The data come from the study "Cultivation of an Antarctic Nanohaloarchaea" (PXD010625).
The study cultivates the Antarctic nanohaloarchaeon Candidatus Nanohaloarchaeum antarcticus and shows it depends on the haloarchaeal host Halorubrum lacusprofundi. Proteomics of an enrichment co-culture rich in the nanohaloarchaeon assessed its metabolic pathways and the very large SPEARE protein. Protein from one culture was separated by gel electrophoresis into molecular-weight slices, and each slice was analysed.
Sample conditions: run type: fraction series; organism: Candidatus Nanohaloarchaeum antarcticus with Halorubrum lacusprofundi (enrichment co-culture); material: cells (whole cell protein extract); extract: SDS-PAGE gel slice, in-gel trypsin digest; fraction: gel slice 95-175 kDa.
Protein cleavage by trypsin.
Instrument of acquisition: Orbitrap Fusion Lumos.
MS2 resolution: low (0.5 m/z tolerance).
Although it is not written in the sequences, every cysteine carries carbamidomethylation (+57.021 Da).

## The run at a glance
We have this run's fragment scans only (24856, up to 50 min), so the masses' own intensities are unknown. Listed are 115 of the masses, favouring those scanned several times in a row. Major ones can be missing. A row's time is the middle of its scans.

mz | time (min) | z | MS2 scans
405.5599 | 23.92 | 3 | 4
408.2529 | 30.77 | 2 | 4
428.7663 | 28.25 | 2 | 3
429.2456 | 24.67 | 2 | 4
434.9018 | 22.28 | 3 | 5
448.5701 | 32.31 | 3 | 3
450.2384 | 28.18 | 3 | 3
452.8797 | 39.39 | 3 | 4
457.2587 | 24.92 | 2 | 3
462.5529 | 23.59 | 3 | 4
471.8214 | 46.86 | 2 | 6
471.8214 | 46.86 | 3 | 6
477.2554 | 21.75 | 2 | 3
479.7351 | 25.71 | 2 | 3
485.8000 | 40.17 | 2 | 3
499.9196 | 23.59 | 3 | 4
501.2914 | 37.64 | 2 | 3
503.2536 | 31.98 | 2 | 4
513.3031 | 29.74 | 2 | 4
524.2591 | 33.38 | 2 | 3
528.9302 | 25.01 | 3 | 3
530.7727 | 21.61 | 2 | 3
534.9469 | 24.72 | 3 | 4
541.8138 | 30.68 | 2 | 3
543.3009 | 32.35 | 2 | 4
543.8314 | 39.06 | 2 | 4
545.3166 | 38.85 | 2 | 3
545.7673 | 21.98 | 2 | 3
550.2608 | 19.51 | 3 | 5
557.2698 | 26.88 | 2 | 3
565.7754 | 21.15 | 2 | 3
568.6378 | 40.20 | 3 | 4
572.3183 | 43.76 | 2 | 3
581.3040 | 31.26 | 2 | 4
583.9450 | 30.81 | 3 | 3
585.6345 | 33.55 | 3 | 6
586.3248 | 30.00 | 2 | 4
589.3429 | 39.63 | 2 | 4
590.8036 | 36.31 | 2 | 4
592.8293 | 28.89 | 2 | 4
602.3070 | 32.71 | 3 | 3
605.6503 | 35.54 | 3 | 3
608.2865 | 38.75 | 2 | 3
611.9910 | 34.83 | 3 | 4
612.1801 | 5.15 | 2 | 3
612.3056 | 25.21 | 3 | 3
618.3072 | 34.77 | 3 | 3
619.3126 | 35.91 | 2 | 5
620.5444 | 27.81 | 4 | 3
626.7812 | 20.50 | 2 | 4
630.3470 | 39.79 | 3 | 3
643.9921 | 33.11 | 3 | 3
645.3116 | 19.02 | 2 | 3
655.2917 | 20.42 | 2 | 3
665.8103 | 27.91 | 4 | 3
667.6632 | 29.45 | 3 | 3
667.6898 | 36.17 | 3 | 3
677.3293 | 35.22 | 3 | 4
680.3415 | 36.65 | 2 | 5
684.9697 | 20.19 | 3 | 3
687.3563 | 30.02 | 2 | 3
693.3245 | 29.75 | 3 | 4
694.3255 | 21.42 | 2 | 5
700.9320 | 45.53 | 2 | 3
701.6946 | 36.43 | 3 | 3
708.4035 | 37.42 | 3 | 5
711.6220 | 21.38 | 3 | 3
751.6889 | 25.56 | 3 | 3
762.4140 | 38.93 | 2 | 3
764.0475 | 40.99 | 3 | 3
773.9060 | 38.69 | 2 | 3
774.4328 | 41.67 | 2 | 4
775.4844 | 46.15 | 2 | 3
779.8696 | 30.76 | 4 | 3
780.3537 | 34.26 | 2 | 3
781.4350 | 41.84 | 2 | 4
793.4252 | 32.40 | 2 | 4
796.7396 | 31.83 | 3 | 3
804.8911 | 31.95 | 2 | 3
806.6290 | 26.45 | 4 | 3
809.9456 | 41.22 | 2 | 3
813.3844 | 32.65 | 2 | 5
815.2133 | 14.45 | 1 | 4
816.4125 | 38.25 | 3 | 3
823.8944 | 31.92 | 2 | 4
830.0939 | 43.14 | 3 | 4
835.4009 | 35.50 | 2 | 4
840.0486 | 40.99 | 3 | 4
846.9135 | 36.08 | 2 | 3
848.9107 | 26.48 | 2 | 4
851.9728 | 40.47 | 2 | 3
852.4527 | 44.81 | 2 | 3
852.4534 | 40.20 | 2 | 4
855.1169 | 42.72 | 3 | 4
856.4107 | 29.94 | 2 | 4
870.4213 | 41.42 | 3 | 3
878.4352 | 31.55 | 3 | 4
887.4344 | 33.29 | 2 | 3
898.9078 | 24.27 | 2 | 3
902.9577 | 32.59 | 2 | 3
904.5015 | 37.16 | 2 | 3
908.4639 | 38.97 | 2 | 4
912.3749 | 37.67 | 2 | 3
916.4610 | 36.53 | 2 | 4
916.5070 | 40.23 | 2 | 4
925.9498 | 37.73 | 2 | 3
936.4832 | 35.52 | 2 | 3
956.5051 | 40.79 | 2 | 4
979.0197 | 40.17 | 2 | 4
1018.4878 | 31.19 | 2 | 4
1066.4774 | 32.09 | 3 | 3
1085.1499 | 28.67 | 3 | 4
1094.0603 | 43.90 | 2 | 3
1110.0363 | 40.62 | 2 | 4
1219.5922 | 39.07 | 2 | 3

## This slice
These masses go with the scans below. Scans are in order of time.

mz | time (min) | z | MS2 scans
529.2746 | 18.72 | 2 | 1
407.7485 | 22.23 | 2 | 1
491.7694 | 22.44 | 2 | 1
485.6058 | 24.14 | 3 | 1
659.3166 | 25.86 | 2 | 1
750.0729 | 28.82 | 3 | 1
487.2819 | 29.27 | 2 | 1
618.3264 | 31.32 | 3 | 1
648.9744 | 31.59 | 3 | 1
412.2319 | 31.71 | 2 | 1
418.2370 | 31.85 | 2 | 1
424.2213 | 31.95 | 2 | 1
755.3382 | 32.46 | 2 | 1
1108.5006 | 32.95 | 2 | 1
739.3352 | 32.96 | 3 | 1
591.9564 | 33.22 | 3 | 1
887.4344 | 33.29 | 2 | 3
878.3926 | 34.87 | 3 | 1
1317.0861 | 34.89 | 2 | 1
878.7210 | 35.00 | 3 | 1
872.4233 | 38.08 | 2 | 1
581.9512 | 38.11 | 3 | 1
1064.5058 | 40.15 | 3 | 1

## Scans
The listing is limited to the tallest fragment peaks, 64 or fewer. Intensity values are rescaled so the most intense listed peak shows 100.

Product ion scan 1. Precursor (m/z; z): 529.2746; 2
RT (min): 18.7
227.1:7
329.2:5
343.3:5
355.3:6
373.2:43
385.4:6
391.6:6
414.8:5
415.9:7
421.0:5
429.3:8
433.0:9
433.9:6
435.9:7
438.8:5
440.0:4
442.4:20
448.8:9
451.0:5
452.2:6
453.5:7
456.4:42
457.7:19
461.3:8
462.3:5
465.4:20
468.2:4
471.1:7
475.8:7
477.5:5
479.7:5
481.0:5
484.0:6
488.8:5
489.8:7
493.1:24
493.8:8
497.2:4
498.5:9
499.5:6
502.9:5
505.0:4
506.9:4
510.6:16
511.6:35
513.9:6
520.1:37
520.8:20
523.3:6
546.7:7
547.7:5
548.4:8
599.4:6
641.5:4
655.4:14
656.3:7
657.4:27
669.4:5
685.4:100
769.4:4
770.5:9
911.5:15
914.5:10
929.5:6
Possible identities: {"VREYHPEK": "moderate"}
Fragment annotation:
355.3,y3-H2O
373.2,y3
385.4,b3
456.4,b7^2
520.1,prec-H2O^2
548.4,b4
655.4,y5-H2O
657.4,a5
685.4,b5
911.5,b7

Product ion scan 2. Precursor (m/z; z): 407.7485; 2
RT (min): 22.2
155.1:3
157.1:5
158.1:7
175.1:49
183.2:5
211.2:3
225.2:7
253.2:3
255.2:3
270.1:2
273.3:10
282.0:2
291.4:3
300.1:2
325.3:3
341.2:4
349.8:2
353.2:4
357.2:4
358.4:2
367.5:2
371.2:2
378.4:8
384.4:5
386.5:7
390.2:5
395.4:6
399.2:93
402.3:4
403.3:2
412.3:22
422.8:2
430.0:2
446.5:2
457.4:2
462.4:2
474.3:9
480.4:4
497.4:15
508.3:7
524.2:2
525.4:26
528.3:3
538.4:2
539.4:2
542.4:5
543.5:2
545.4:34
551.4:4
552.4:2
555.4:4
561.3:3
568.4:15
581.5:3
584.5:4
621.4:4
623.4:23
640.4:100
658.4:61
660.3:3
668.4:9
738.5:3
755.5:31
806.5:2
Possible identities: {"RLAAIDR": "very strong"}
Fragment annotation:
157.1,y1-H2O
158.1,y1-NH3
175.1,y1
253.2,b2-NH3
273.3,y5^2
341.2,b3
399.2,prec-H2O^2
403.3,y3
412.3,b4
474.3,y4
497.4,a5
508.3,b5-NH3
525.4,b5
528.3,y5-NH3
545.4,y5
623.4,b6-NH3
640.4,b6
658.4,y6

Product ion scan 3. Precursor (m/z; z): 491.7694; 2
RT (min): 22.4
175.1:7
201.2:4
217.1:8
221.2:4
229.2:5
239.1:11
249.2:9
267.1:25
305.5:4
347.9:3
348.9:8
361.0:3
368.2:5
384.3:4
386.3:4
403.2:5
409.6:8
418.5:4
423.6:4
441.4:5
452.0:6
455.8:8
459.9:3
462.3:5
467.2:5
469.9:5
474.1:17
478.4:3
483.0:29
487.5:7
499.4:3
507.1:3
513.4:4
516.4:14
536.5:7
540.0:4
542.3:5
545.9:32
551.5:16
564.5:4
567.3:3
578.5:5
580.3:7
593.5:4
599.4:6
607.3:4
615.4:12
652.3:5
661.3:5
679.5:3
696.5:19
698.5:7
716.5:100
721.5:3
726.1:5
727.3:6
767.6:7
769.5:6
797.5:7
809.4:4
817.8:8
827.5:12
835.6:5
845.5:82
Possible identities: {"HETVLVER": "very strong"}
Fragment annotation:
175.1,y1
239.1,a2
249.2,b2-H2O
267.1,b2
368.2,b3
386.3,y3-NH3
403.2,y3
467.2,b4
483.0,prec-H2O^2
516.4,y4
580.3,b5
615.4,y5
679.5,b6
698.5,y6-H2O
716.5,y6
827.5,y7-H2O
845.5,y7

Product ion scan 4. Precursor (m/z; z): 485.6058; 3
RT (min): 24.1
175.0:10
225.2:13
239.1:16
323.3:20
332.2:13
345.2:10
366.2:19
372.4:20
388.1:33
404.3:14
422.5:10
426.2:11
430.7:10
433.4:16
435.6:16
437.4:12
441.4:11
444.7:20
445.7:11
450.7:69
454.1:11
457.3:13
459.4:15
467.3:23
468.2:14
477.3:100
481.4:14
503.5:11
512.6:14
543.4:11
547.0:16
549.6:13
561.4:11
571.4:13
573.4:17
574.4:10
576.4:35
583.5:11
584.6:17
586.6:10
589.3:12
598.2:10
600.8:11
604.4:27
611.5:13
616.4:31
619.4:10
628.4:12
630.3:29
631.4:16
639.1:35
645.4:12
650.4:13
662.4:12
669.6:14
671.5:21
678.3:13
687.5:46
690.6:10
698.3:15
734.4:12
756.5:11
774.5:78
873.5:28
Possible identities: no reliable match

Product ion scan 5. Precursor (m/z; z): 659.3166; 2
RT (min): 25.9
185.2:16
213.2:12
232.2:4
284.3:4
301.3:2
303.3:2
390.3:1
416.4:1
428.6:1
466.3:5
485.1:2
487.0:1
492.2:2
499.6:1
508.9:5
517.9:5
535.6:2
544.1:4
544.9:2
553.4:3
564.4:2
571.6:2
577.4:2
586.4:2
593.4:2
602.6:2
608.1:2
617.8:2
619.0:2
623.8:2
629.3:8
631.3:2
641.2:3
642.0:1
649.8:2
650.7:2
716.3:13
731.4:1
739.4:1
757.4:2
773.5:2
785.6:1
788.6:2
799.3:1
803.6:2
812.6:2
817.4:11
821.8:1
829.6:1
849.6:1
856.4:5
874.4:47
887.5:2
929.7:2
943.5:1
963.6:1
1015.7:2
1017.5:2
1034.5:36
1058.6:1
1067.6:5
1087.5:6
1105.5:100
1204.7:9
Possible identities: {"IVACGTSYYAGR": "very strong"}
Fragment annotation:
185.2,a2
213.2,b2
232.2,y2
284.3,b3
303.3,y3
466.3,y4
508.9,y9-H2O^2
517.9,y9^2
553.4,y10^2
629.3,y5
716.3,y6
817.4,y7
856.4,y8-H2O
874.4,y8
1017.5,y9-NH3
1034.5,y9
1087.5,y10-H2O
1105.5,y10
1204.7,y11

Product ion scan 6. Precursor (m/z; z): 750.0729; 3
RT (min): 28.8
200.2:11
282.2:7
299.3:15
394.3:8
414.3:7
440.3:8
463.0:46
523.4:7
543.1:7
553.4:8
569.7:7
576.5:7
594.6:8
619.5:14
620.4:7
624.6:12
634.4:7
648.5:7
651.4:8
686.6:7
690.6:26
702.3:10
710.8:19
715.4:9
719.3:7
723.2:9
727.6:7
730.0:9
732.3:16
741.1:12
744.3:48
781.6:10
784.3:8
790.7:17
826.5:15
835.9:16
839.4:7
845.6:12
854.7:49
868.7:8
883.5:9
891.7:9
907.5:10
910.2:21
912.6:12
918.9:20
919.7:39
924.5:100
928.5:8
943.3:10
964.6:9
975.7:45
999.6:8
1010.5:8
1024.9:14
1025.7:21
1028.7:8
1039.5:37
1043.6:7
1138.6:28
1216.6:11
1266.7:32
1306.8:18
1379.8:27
Possible identities: {"QAVLEGATVIQVDPHANKTTR": "very strong"}
Fragment annotation:
200.2,b2
282.2,b3-NH3
299.3,b3
394.3,b4-H2O
414.3,y7^2
463.0,y8^2
523.4,b5-H2O
619.5,y5
620.4,y5 isotope
651.4,b7-H2O
690.6,y12^2 or y6
744.3,prec-H2O^3
781.6,y14-H2O^2
790.7,y14^2
845.6,y16-H2O^2
854.7,y16^2
907.5,y8-NH3
910.2,y17-H2O^2
918.9,y17^2
924.5,y8
964.6,b10-H2O
975.7,y18^2
1024.9,y19^2
1028.7,b20-H2O^2
1039.5,y9
1138.6,y10
1266.7,y11
1306.8,b13-H2O
1379.8,y12

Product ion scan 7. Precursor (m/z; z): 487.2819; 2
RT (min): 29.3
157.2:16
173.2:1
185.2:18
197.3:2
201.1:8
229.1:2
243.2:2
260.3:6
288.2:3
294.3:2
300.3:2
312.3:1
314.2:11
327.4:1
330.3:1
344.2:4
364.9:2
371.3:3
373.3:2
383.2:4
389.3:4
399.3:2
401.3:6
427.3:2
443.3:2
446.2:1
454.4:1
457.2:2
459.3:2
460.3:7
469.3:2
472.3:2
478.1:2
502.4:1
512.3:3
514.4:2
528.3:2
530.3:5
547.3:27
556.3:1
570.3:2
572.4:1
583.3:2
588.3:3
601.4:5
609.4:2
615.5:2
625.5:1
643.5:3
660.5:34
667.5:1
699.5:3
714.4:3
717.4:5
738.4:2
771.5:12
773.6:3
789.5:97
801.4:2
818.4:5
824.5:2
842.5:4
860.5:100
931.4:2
Possible identities: {"IAELSAELK": "very strong"}
Fragment annotation:
157.2,a2
185.2,b2
260.3,y2
314.2,b3
371.3,y3-H2O
389.3,y3
443.3,y4-NH3
460.3,y4
530.3,y5-NH3
547.3,y5
643.5,y6-NH3
660.5,y6
714.4,b7
771.5,y7-H2O
789.5,y7
842.5,y8-H2O
860.5,y8

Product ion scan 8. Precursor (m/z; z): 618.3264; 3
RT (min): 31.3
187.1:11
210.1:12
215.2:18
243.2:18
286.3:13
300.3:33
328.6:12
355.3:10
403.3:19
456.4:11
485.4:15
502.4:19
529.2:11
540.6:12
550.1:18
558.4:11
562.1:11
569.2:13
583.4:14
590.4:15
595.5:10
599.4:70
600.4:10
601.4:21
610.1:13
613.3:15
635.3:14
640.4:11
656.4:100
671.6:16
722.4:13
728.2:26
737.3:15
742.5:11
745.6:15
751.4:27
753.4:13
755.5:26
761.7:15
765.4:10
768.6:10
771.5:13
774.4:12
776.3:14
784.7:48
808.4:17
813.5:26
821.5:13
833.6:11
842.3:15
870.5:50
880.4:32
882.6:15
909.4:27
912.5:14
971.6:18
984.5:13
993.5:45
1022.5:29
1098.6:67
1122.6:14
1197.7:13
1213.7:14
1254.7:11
Possible identities: {"LGDPEKLETDVGPVIDR": "very strong"}
Fragment annotation:
286.3,b3
300.3,y5^2
403.3,y3
502.4,y4
550.1,b10^2
590.4,b11-H2O^2
599.4,y5
600.4,y5 isotope
640.4,b6
656.4,y6
671.6,y12^2
753.4,b7
755.5,y7
784.7,y14^2
842.3,y15^2
870.5,y8 or y16^2
882.6,b8
971.6,y9
1098.6,b10
1197.7,b11
1213.7,y11
1254.7,b12

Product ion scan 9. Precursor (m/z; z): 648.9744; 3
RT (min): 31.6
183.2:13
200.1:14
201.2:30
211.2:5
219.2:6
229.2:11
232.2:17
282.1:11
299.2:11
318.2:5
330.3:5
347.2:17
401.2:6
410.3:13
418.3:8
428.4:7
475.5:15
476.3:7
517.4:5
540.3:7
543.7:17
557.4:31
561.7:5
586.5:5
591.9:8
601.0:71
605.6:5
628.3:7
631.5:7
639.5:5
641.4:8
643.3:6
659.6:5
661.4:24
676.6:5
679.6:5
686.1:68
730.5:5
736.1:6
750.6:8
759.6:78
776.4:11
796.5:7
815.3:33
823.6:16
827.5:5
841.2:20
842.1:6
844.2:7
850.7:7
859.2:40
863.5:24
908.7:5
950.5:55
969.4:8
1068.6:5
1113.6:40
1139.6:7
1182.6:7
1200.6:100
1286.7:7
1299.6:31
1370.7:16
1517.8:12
Possible identities: {"EVAQFAVSYSSDWKDGR": "very strong"}
Fragment annotation:
201.2,a2
211.2,b2-H2O
229.2,b2
232.2,y2
282.1,b3-H2O
347.2,y3
410.3,b4-H2O
428.4,b4
475.5,y4
557.4,y9^2 or b5-H2O
591.9,y10-H2O^2
601.0,y10^2
628.3,b6-H2O
641.4,y11-H2O^2
661.4,y5
686.1,y12^2
736.1,b13^2
750.6,y13-H2O^2
759.6,y13^2
776.4,y6
823.6,y14^2
859.2,y15^2
863.5,y7
908.7,y16^2
950.5,y8
1113.6,y9
1182.6,y10-H2O
1200.6,y10
1299.6,y11
1370.7,y12
1517.8,y13

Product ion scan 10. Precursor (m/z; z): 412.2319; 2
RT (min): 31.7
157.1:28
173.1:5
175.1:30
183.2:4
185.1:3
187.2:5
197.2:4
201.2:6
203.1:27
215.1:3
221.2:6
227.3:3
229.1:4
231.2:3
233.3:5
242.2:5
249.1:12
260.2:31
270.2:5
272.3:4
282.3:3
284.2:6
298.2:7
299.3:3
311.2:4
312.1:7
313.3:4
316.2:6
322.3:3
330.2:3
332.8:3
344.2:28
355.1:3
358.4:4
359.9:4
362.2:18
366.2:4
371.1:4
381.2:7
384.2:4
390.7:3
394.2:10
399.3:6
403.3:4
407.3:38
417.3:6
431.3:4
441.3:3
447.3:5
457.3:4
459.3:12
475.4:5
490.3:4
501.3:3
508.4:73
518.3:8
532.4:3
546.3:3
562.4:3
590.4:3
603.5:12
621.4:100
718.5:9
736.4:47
Possible identities: {"SDLTFLK": "very strong"}
Fragment annotation:
175.1,a2
185.1,b2-H2O
203.1,b2
242.2,y2-H2O
260.2,y2
298.2,b3-H2O
316.2,b3
407.3,y3
417.3,b4
508.4,y4
546.3,b5-H2O
603.5,y5-H2O
621.4,y5
718.5,y6-H2O
736.4,y6

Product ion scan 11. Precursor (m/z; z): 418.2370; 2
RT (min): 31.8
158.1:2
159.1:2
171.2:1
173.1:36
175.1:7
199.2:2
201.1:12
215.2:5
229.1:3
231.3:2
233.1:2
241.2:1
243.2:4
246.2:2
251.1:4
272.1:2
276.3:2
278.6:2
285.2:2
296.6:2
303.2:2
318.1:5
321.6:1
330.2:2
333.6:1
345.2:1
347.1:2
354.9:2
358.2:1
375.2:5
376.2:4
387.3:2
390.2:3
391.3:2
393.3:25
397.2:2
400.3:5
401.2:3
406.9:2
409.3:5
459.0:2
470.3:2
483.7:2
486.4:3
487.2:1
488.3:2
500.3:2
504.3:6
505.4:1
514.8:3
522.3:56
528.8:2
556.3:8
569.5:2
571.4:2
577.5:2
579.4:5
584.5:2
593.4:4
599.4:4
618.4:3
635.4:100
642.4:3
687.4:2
Possible identities: {"SLIEFAR": "very strong"}
Fragment annotation:
173.1,a2
175.1,y1
201.1,b2
229.1,y2-NH3
246.2,y2
393.3,y3
504.3,y4-H2O
505.4,y4-H2O isotope
522.3,y4
618.4,y5-NH3
635.4,y5

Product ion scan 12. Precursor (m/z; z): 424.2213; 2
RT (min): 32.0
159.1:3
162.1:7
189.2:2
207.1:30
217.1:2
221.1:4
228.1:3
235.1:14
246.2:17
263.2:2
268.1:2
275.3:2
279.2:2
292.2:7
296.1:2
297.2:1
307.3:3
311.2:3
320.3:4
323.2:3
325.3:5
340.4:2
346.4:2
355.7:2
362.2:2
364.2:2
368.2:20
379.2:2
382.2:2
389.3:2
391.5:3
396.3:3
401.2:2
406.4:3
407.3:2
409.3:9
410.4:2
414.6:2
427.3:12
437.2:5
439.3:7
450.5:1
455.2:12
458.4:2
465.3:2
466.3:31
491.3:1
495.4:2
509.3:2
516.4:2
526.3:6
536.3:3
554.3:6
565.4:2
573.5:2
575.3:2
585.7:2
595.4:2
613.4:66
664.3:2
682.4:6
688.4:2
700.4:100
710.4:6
Possible identities: {"FSFGYVK": "very strong"}
Fragment annotation:
207.1,a2
217.1,b2-H2O
235.1,b2
246.2,y2
364.2,b3-H2O
382.2,b3
409.3,y3
410.4,y3 isotope
439.3,b4
466.3,y4
613.4,y5
682.4,y6-H2O
700.4,y6

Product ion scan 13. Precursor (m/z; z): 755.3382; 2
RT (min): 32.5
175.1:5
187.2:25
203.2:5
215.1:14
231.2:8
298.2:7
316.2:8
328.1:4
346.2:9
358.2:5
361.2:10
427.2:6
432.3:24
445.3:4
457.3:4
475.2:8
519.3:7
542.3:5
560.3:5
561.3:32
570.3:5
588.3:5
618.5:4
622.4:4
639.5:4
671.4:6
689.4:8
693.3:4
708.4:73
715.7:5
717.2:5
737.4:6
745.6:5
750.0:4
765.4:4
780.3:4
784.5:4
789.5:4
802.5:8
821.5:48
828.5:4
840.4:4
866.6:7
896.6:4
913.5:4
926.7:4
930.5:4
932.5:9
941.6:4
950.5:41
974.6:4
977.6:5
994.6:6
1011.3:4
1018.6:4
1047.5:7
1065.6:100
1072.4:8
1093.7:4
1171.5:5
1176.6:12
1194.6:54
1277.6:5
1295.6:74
Possible identities: {"DVTEDELFEAGER": "very strong"}
Fragment annotation:
175.1,y1
187.2,a2
215.1,b2
298.2,b3-H2O
316.2,b3
361.2,y3
427.2,b4-H2O
432.3,y4
445.3,b4
542.3,b5-H2O
560.3,b5
561.3,y5
671.4,b6-H2O
689.4,b6
708.4,y6
784.5,b7-H2O
802.5,b7
821.5,y7
932.5,y8-H2O
950.5,y8
1047.5,y9-H2O
1065.6,y9
1176.6,y10-H2O
1194.6,y10
1277.6,y11-H2O
1295.6,y11

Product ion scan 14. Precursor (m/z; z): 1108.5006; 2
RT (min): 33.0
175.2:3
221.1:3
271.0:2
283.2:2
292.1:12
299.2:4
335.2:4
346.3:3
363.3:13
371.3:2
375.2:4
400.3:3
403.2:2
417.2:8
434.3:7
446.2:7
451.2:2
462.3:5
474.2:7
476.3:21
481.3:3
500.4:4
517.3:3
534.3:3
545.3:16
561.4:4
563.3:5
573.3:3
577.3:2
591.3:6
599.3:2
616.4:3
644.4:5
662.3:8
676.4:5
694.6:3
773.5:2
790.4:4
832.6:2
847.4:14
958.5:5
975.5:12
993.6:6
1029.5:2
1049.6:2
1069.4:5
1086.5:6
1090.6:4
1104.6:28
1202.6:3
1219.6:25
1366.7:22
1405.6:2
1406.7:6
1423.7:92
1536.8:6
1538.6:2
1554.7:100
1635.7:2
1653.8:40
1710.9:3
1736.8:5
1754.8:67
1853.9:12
Possible identities: {"YGAAVTVMGFDEQGQADTAER": "very strong"}
Fragment annotation:
175.2,y1
221.1,b2
292.1,b3
335.2,a4
363.3,b4
375.2,y3
434.3,a5
462.3,b5
476.3,y4
545.3,b6-H2O
563.3,b6
573.3,y5-H2O
591.3,y5
662.3,y6
773.5,y7-NH3
790.4,y7
832.6,b9-H2O
847.4,y8
958.5,y9-NH3
975.5,y9
1086.5,y10-H2O
1104.6,y10
1202.6,y11-NH3
1219.6,y11
1366.7,y12
1405.6,y13-H2O
1406.7,y13-NH3
1423.7,y13
1554.7,y14
1635.7,y15-H2O
1653.8,y15
1736.8,y16-H2O
1754.8,y16
1853.9,y17

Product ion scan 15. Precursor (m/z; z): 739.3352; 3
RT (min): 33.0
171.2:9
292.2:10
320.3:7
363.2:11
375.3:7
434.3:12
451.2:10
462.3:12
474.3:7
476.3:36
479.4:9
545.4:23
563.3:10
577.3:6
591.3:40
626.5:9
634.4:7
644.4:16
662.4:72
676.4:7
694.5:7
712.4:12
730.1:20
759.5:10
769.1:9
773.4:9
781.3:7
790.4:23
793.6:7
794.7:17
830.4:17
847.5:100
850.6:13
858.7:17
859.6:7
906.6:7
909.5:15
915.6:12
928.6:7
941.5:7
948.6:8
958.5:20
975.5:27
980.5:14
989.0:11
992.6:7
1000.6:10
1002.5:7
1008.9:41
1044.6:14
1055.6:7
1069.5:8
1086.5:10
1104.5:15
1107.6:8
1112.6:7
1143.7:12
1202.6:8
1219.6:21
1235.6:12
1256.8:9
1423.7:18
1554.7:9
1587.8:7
Same neutral mass as scan 14, in a different charge state and at about the same time. Recurring here: that scan's y4, y5, y7, y8, y9, y10, y11 and y13.
Possible identities: {"YGAAVTVMGFDEQGQADTAER": "very strong"}
Fragment annotation:
292.2,b3
363.2,b4
375.3,y3
434.3,a5
462.3,b5
476.3,y4
545.4,b6-H2O
563.3,b6
591.3,y5
634.4,a7
644.4,b7-H2O or y6-H2O
662.4,y6 or b7
676.4,b13-H2O^2
712.4,y13^2
769.1,b15-H2O^2 or y14-H2O^2
773.4,y7-NH3
790.4,y7
793.6,b8
830.4,y8-NH3
847.5,y8
958.5,y9-NH3
975.5,y9
1086.5,y10-H2O
1104.5,y10
1112.6,b11
1202.6,y11-NH3
1219.6,y11
1423.7,y13
1554.7,y14 or b15

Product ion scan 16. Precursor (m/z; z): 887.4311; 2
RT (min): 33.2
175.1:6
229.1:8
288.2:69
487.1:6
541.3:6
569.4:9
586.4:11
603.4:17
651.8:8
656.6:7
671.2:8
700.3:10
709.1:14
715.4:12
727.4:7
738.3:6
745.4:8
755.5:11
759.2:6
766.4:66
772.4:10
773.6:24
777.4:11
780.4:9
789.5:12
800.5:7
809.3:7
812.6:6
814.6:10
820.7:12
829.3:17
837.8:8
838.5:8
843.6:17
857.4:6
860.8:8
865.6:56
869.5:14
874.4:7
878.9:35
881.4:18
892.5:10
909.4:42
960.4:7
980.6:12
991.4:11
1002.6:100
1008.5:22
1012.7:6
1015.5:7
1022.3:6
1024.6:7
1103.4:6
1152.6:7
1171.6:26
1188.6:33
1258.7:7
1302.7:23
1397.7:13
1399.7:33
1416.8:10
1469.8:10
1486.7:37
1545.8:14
Possible identities: {"VEENNWHVYSLDLR": "very strong"}
Fragment annotation:
175.1,y1
229.1,b2
288.2,y2
569.4,b5-NH3
603.4,y5
651.8,y10^2
709.1,y11^2
766.4,y6
772.4,b6
773.6,y12^2
800.5,b13^2
837.8,y13^2
865.6,y7
878.9,prec-H2O^2
892.5,b7-NH3
909.4,b7
991.4,b8-NH3
1002.6,y8
1008.5,b8
1171.6,b9
1188.6,y9
1258.7,b10
1302.7,y10
1399.7,y11-NH3
1416.8,y11
1469.8,b12-NH3
1486.7,b12
1545.8,y12

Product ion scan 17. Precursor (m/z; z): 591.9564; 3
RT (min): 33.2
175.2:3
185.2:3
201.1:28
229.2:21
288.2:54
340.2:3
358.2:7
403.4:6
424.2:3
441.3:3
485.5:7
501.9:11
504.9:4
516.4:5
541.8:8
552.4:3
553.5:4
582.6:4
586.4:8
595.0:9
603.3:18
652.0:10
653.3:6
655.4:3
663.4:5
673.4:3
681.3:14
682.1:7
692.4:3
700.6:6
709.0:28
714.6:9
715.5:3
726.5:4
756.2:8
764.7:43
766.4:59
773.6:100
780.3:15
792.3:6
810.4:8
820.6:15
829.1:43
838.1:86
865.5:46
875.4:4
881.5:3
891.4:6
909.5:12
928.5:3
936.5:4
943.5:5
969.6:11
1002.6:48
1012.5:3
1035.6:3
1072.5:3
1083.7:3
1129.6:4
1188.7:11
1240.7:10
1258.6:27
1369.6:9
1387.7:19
Same neutral mass as scan 16, at another charge and at about the same time. Recurring here: that scan's y6, y7, y8, y9, y10^2, y11^2, y12^2 and y13^2.
Possible identities: {"VEENNWHVYSLDLR": "very strong"}
Fragment annotation:
175.2,y1
201.1,a2
229.2,b2
288.2,y2
340.2,b3-H2O
358.2,b3
403.4,y3
501.9,y8^2
504.9,b8^2
516.4,y4
595.0,y9^2
603.3,y5
652.0,y10^2
709.0,y11^2
766.4,y6
773.6,y12^2
829.1,y13-H2O^2
838.1,y13^2
865.5,y7
891.4,b7-H2O
909.5,b7
1002.6,y8
1188.7,y9
1240.7,b10-H2O
1258.6,b10

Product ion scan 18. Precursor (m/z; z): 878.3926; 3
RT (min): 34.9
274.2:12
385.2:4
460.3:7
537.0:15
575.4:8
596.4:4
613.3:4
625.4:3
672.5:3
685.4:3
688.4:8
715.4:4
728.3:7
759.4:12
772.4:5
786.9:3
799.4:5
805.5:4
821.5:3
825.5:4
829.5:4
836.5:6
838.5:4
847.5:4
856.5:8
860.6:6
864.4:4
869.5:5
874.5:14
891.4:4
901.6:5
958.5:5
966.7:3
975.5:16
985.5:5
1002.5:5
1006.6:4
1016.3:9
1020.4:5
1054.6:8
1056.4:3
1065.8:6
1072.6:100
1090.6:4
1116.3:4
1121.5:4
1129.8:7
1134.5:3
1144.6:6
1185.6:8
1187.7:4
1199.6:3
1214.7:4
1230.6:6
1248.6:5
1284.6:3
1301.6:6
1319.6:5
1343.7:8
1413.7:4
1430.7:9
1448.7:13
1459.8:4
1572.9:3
Possible identities: {"TGSGFYDYENGGAEIPTDAIDADVR": "very strong"}
Fragment annotation:
274.2,y2
460.3,y4
537.0,y10^2
575.4,y5
613.3,b6
688.4,y6
728.3,b7
759.4,y7
772.4,b15-H2O^2
856.5,y8-H2O
874.5,y8
891.4,b8
958.5,y9-NH3
975.5,y9
1020.4,b9
1054.6,y10-H2O
1072.6,y10
1134.5,b10
1248.6,b12
1319.6,b13
1430.7,b14-H2O
1448.7,b14

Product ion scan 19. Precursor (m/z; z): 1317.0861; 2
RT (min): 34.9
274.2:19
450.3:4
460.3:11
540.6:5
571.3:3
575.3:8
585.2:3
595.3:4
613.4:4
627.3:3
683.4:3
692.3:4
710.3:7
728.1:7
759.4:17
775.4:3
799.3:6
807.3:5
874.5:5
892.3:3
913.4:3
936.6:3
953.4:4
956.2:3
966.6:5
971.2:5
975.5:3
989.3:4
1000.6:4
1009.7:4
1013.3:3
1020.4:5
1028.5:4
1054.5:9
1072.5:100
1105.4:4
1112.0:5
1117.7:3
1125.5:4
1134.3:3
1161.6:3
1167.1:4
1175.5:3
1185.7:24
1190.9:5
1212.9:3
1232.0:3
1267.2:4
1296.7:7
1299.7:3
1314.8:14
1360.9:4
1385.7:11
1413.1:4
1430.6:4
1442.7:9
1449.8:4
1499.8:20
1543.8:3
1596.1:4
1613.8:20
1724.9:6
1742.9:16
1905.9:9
The same neutral mass as scan 18, in a different charge state and at about the same time. Shared peaks include that scan's b9, y2, y4, y5, y7, y8, y9 and y10.
Possible identities: {"TGSGFYDYENGGAEIPTDAIDADVR": "very strong"}
Fragment annotation:
274.2,y2
450.3,b5
460.3,y4
575.3,y5
585.2,a6
595.3,b6-H2O
613.4,b6
710.3,b7-H2O
759.4,y7
874.5,y8
953.4,y18^2
975.5,y9
1020.4,b9
1054.5,y10-H2O
1072.5,y10
1185.7,y11
1296.7,y12-H2O
1314.8,y12
1385.7,y13
1430.6,b14-H2O
1442.7,y14
1499.8,y15
1613.8,y16
1724.9,y17-H2O
1742.9,y17
1905.9,y18

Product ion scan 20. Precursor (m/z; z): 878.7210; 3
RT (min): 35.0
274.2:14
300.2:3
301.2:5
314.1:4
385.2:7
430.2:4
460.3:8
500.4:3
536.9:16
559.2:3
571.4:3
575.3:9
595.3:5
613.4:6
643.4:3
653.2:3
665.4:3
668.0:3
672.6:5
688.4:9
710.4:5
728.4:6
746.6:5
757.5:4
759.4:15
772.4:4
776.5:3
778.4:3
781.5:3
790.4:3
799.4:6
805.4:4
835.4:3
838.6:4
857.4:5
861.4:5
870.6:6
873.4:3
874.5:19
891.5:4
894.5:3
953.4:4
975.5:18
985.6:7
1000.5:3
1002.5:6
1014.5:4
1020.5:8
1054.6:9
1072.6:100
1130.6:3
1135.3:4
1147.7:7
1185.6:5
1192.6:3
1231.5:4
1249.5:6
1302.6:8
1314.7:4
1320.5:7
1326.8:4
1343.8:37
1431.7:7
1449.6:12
Against scan 19, the neutral mass is about 0.98 Da heavier. Shared peaks include scan 19's y4, y5, y7, y8, y9, y10, y11 and y12.
Possible identities: {"TGSGFYDYEN(deam)GGAEIPTDAIDADVR": "very strong"}
Fragment annotation:
274.2,y2
460.3,y4
536.9,y10^2
575.3,y5
595.3,b6-H2O
613.4,b6
688.4,y6
710.4,b7-H2O
728.4,b7
759.4,y7
857.4,y8-NH3
873.4,b8-H2O
874.5,y8
891.5,b8
975.5,y9
1020.5,b9
1054.6,y10-H2O
1072.6,y10
1185.6,y11
1192.6,b11
1231.5,b12-H2O
1249.5,b12
1302.6,b13-H2O
1314.7,y12
1320.5,b13
1449.6,b14

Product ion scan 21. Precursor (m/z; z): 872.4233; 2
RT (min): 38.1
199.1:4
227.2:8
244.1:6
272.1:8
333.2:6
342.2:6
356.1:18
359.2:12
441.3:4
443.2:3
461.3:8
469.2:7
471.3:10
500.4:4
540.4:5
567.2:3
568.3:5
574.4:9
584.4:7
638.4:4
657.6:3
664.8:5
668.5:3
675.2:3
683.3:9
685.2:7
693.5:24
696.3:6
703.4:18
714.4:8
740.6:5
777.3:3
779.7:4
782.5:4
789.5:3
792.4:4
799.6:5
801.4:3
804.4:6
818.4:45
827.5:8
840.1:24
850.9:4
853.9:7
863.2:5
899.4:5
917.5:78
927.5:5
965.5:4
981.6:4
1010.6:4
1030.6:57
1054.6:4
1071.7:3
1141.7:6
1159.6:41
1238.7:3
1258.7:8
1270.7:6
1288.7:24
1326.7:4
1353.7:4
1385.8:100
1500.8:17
Possible identities: {"SGVDPEEIVDELQGTR": "very strong"}
Fragment annotation:
227.2,b3-NH3
244.1,b3
333.2,y3
342.2,b4-NH3
359.2,b4
443.2,y4-H2O
461.3,y4
567.2,b6-H2O
574.4,y5
693.5,y12^2
696.3,b7-H2O
703.4,y6
714.4,b7
801.4,y7-NH3
818.4,y7
827.5,b8
899.4,y8-H2O
917.5,y8
1030.6,y9
1141.7,y10-H2O
1159.6,y10
1270.7,y11-H2O
1288.7,y11
1385.8,y12
1500.8,y13

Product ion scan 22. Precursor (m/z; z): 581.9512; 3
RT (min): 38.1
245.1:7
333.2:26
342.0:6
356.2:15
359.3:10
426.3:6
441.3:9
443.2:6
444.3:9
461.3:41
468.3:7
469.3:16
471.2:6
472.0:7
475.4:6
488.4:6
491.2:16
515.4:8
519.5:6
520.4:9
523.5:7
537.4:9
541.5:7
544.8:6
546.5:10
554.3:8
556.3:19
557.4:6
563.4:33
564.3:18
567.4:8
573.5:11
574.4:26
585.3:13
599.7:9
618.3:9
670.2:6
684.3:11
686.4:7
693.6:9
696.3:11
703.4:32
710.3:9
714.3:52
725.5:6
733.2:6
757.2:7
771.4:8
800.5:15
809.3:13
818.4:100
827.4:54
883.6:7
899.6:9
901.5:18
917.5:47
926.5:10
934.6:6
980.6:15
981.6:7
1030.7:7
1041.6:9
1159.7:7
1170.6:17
Same neutral mass as scan 21, in a different charge state and at about the same time. The peaks in common include scan 21's y4, y5, y6, y7, y8, y9, y10 and y12^2.
Possible identities: {"SGVDPEEIVDELQGTR": "very strong"}
Fragment annotation:
333.2,y3
359.3,b4
443.2,y4-H2O
444.3,y4-NH3
461.3,y4
556.3,y5-H2O
574.4,y5
585.3,b6
693.6,y12^2
696.3,b7-H2O
703.4,y6
714.3,b7
800.5,y14^2 or y7-H2O
818.4,y7
827.4,b8
917.5,y8
926.5,b9
1030.7,y9
1041.6,b10
1159.7,y10
1170.6,b11

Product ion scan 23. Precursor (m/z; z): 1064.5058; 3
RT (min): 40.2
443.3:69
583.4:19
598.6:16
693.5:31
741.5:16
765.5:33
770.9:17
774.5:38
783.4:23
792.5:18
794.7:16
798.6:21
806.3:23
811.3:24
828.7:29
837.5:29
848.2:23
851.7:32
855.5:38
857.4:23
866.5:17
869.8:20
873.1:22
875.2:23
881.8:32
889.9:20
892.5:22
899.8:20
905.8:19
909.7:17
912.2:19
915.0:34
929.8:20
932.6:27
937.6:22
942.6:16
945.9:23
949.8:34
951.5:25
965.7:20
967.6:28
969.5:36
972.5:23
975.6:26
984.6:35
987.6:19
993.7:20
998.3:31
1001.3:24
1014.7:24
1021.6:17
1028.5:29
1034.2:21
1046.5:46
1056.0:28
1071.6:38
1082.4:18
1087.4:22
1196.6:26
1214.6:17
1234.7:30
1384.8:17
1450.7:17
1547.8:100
Possible identities: {"GGSTIDPAEAVDTVALFPDTYTNYSYPAAGK": "strong"}
Fragment annotation:
443.3,y5
693.5,y7
774.5,y14^2
848.2,y15^2
1071.6,y10
1196.6,b13-H2O
1214.6,b13
1234.7,y11
1384.8,b15
1450.7,y13
1547.8,y14

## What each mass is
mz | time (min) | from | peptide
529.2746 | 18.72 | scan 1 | VREYHPEK (uncertain)
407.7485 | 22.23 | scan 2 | RLAAIDR
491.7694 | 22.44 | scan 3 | HETVLVER
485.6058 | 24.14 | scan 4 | unknown
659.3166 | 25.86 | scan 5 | IVACGTSYYAGR
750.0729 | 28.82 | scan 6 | QAVLEGATVIQVDPHANKTTR
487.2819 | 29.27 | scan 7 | IAELSAELK
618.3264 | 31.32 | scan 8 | LGDPEKLETDVGPVIDR
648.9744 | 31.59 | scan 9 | EVAQFAVSYSSDWKDGR
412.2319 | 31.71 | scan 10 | SDLTFLK
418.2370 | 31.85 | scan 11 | SLIEFAR
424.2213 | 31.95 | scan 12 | FSFGYVK
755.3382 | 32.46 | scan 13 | DVTEDELFEAGER
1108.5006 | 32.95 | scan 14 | YGAAVTVMGFDEQGQADTAER
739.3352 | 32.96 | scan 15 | YGAAVTVMGFDEQGQADTAER
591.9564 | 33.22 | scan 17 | VEENNWHVYSLDLR
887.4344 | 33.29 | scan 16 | VEENNWHVYSLDLR
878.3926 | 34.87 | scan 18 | TGSGFYDYENGGAEIPTDAIDADVR
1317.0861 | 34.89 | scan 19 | TGSGFYDYENGGAEIPTDAIDADVR
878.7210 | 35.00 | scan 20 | TGSGFYDYEN(deam)GGAEIPTDAIDADVR
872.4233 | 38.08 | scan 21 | SGVDPEEIVDELQGTR
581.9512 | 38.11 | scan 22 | SGVDPEEIVDELQGTR
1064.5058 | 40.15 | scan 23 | GGSTIDPAEAVDTVALFPDTYTNYSYPAAGK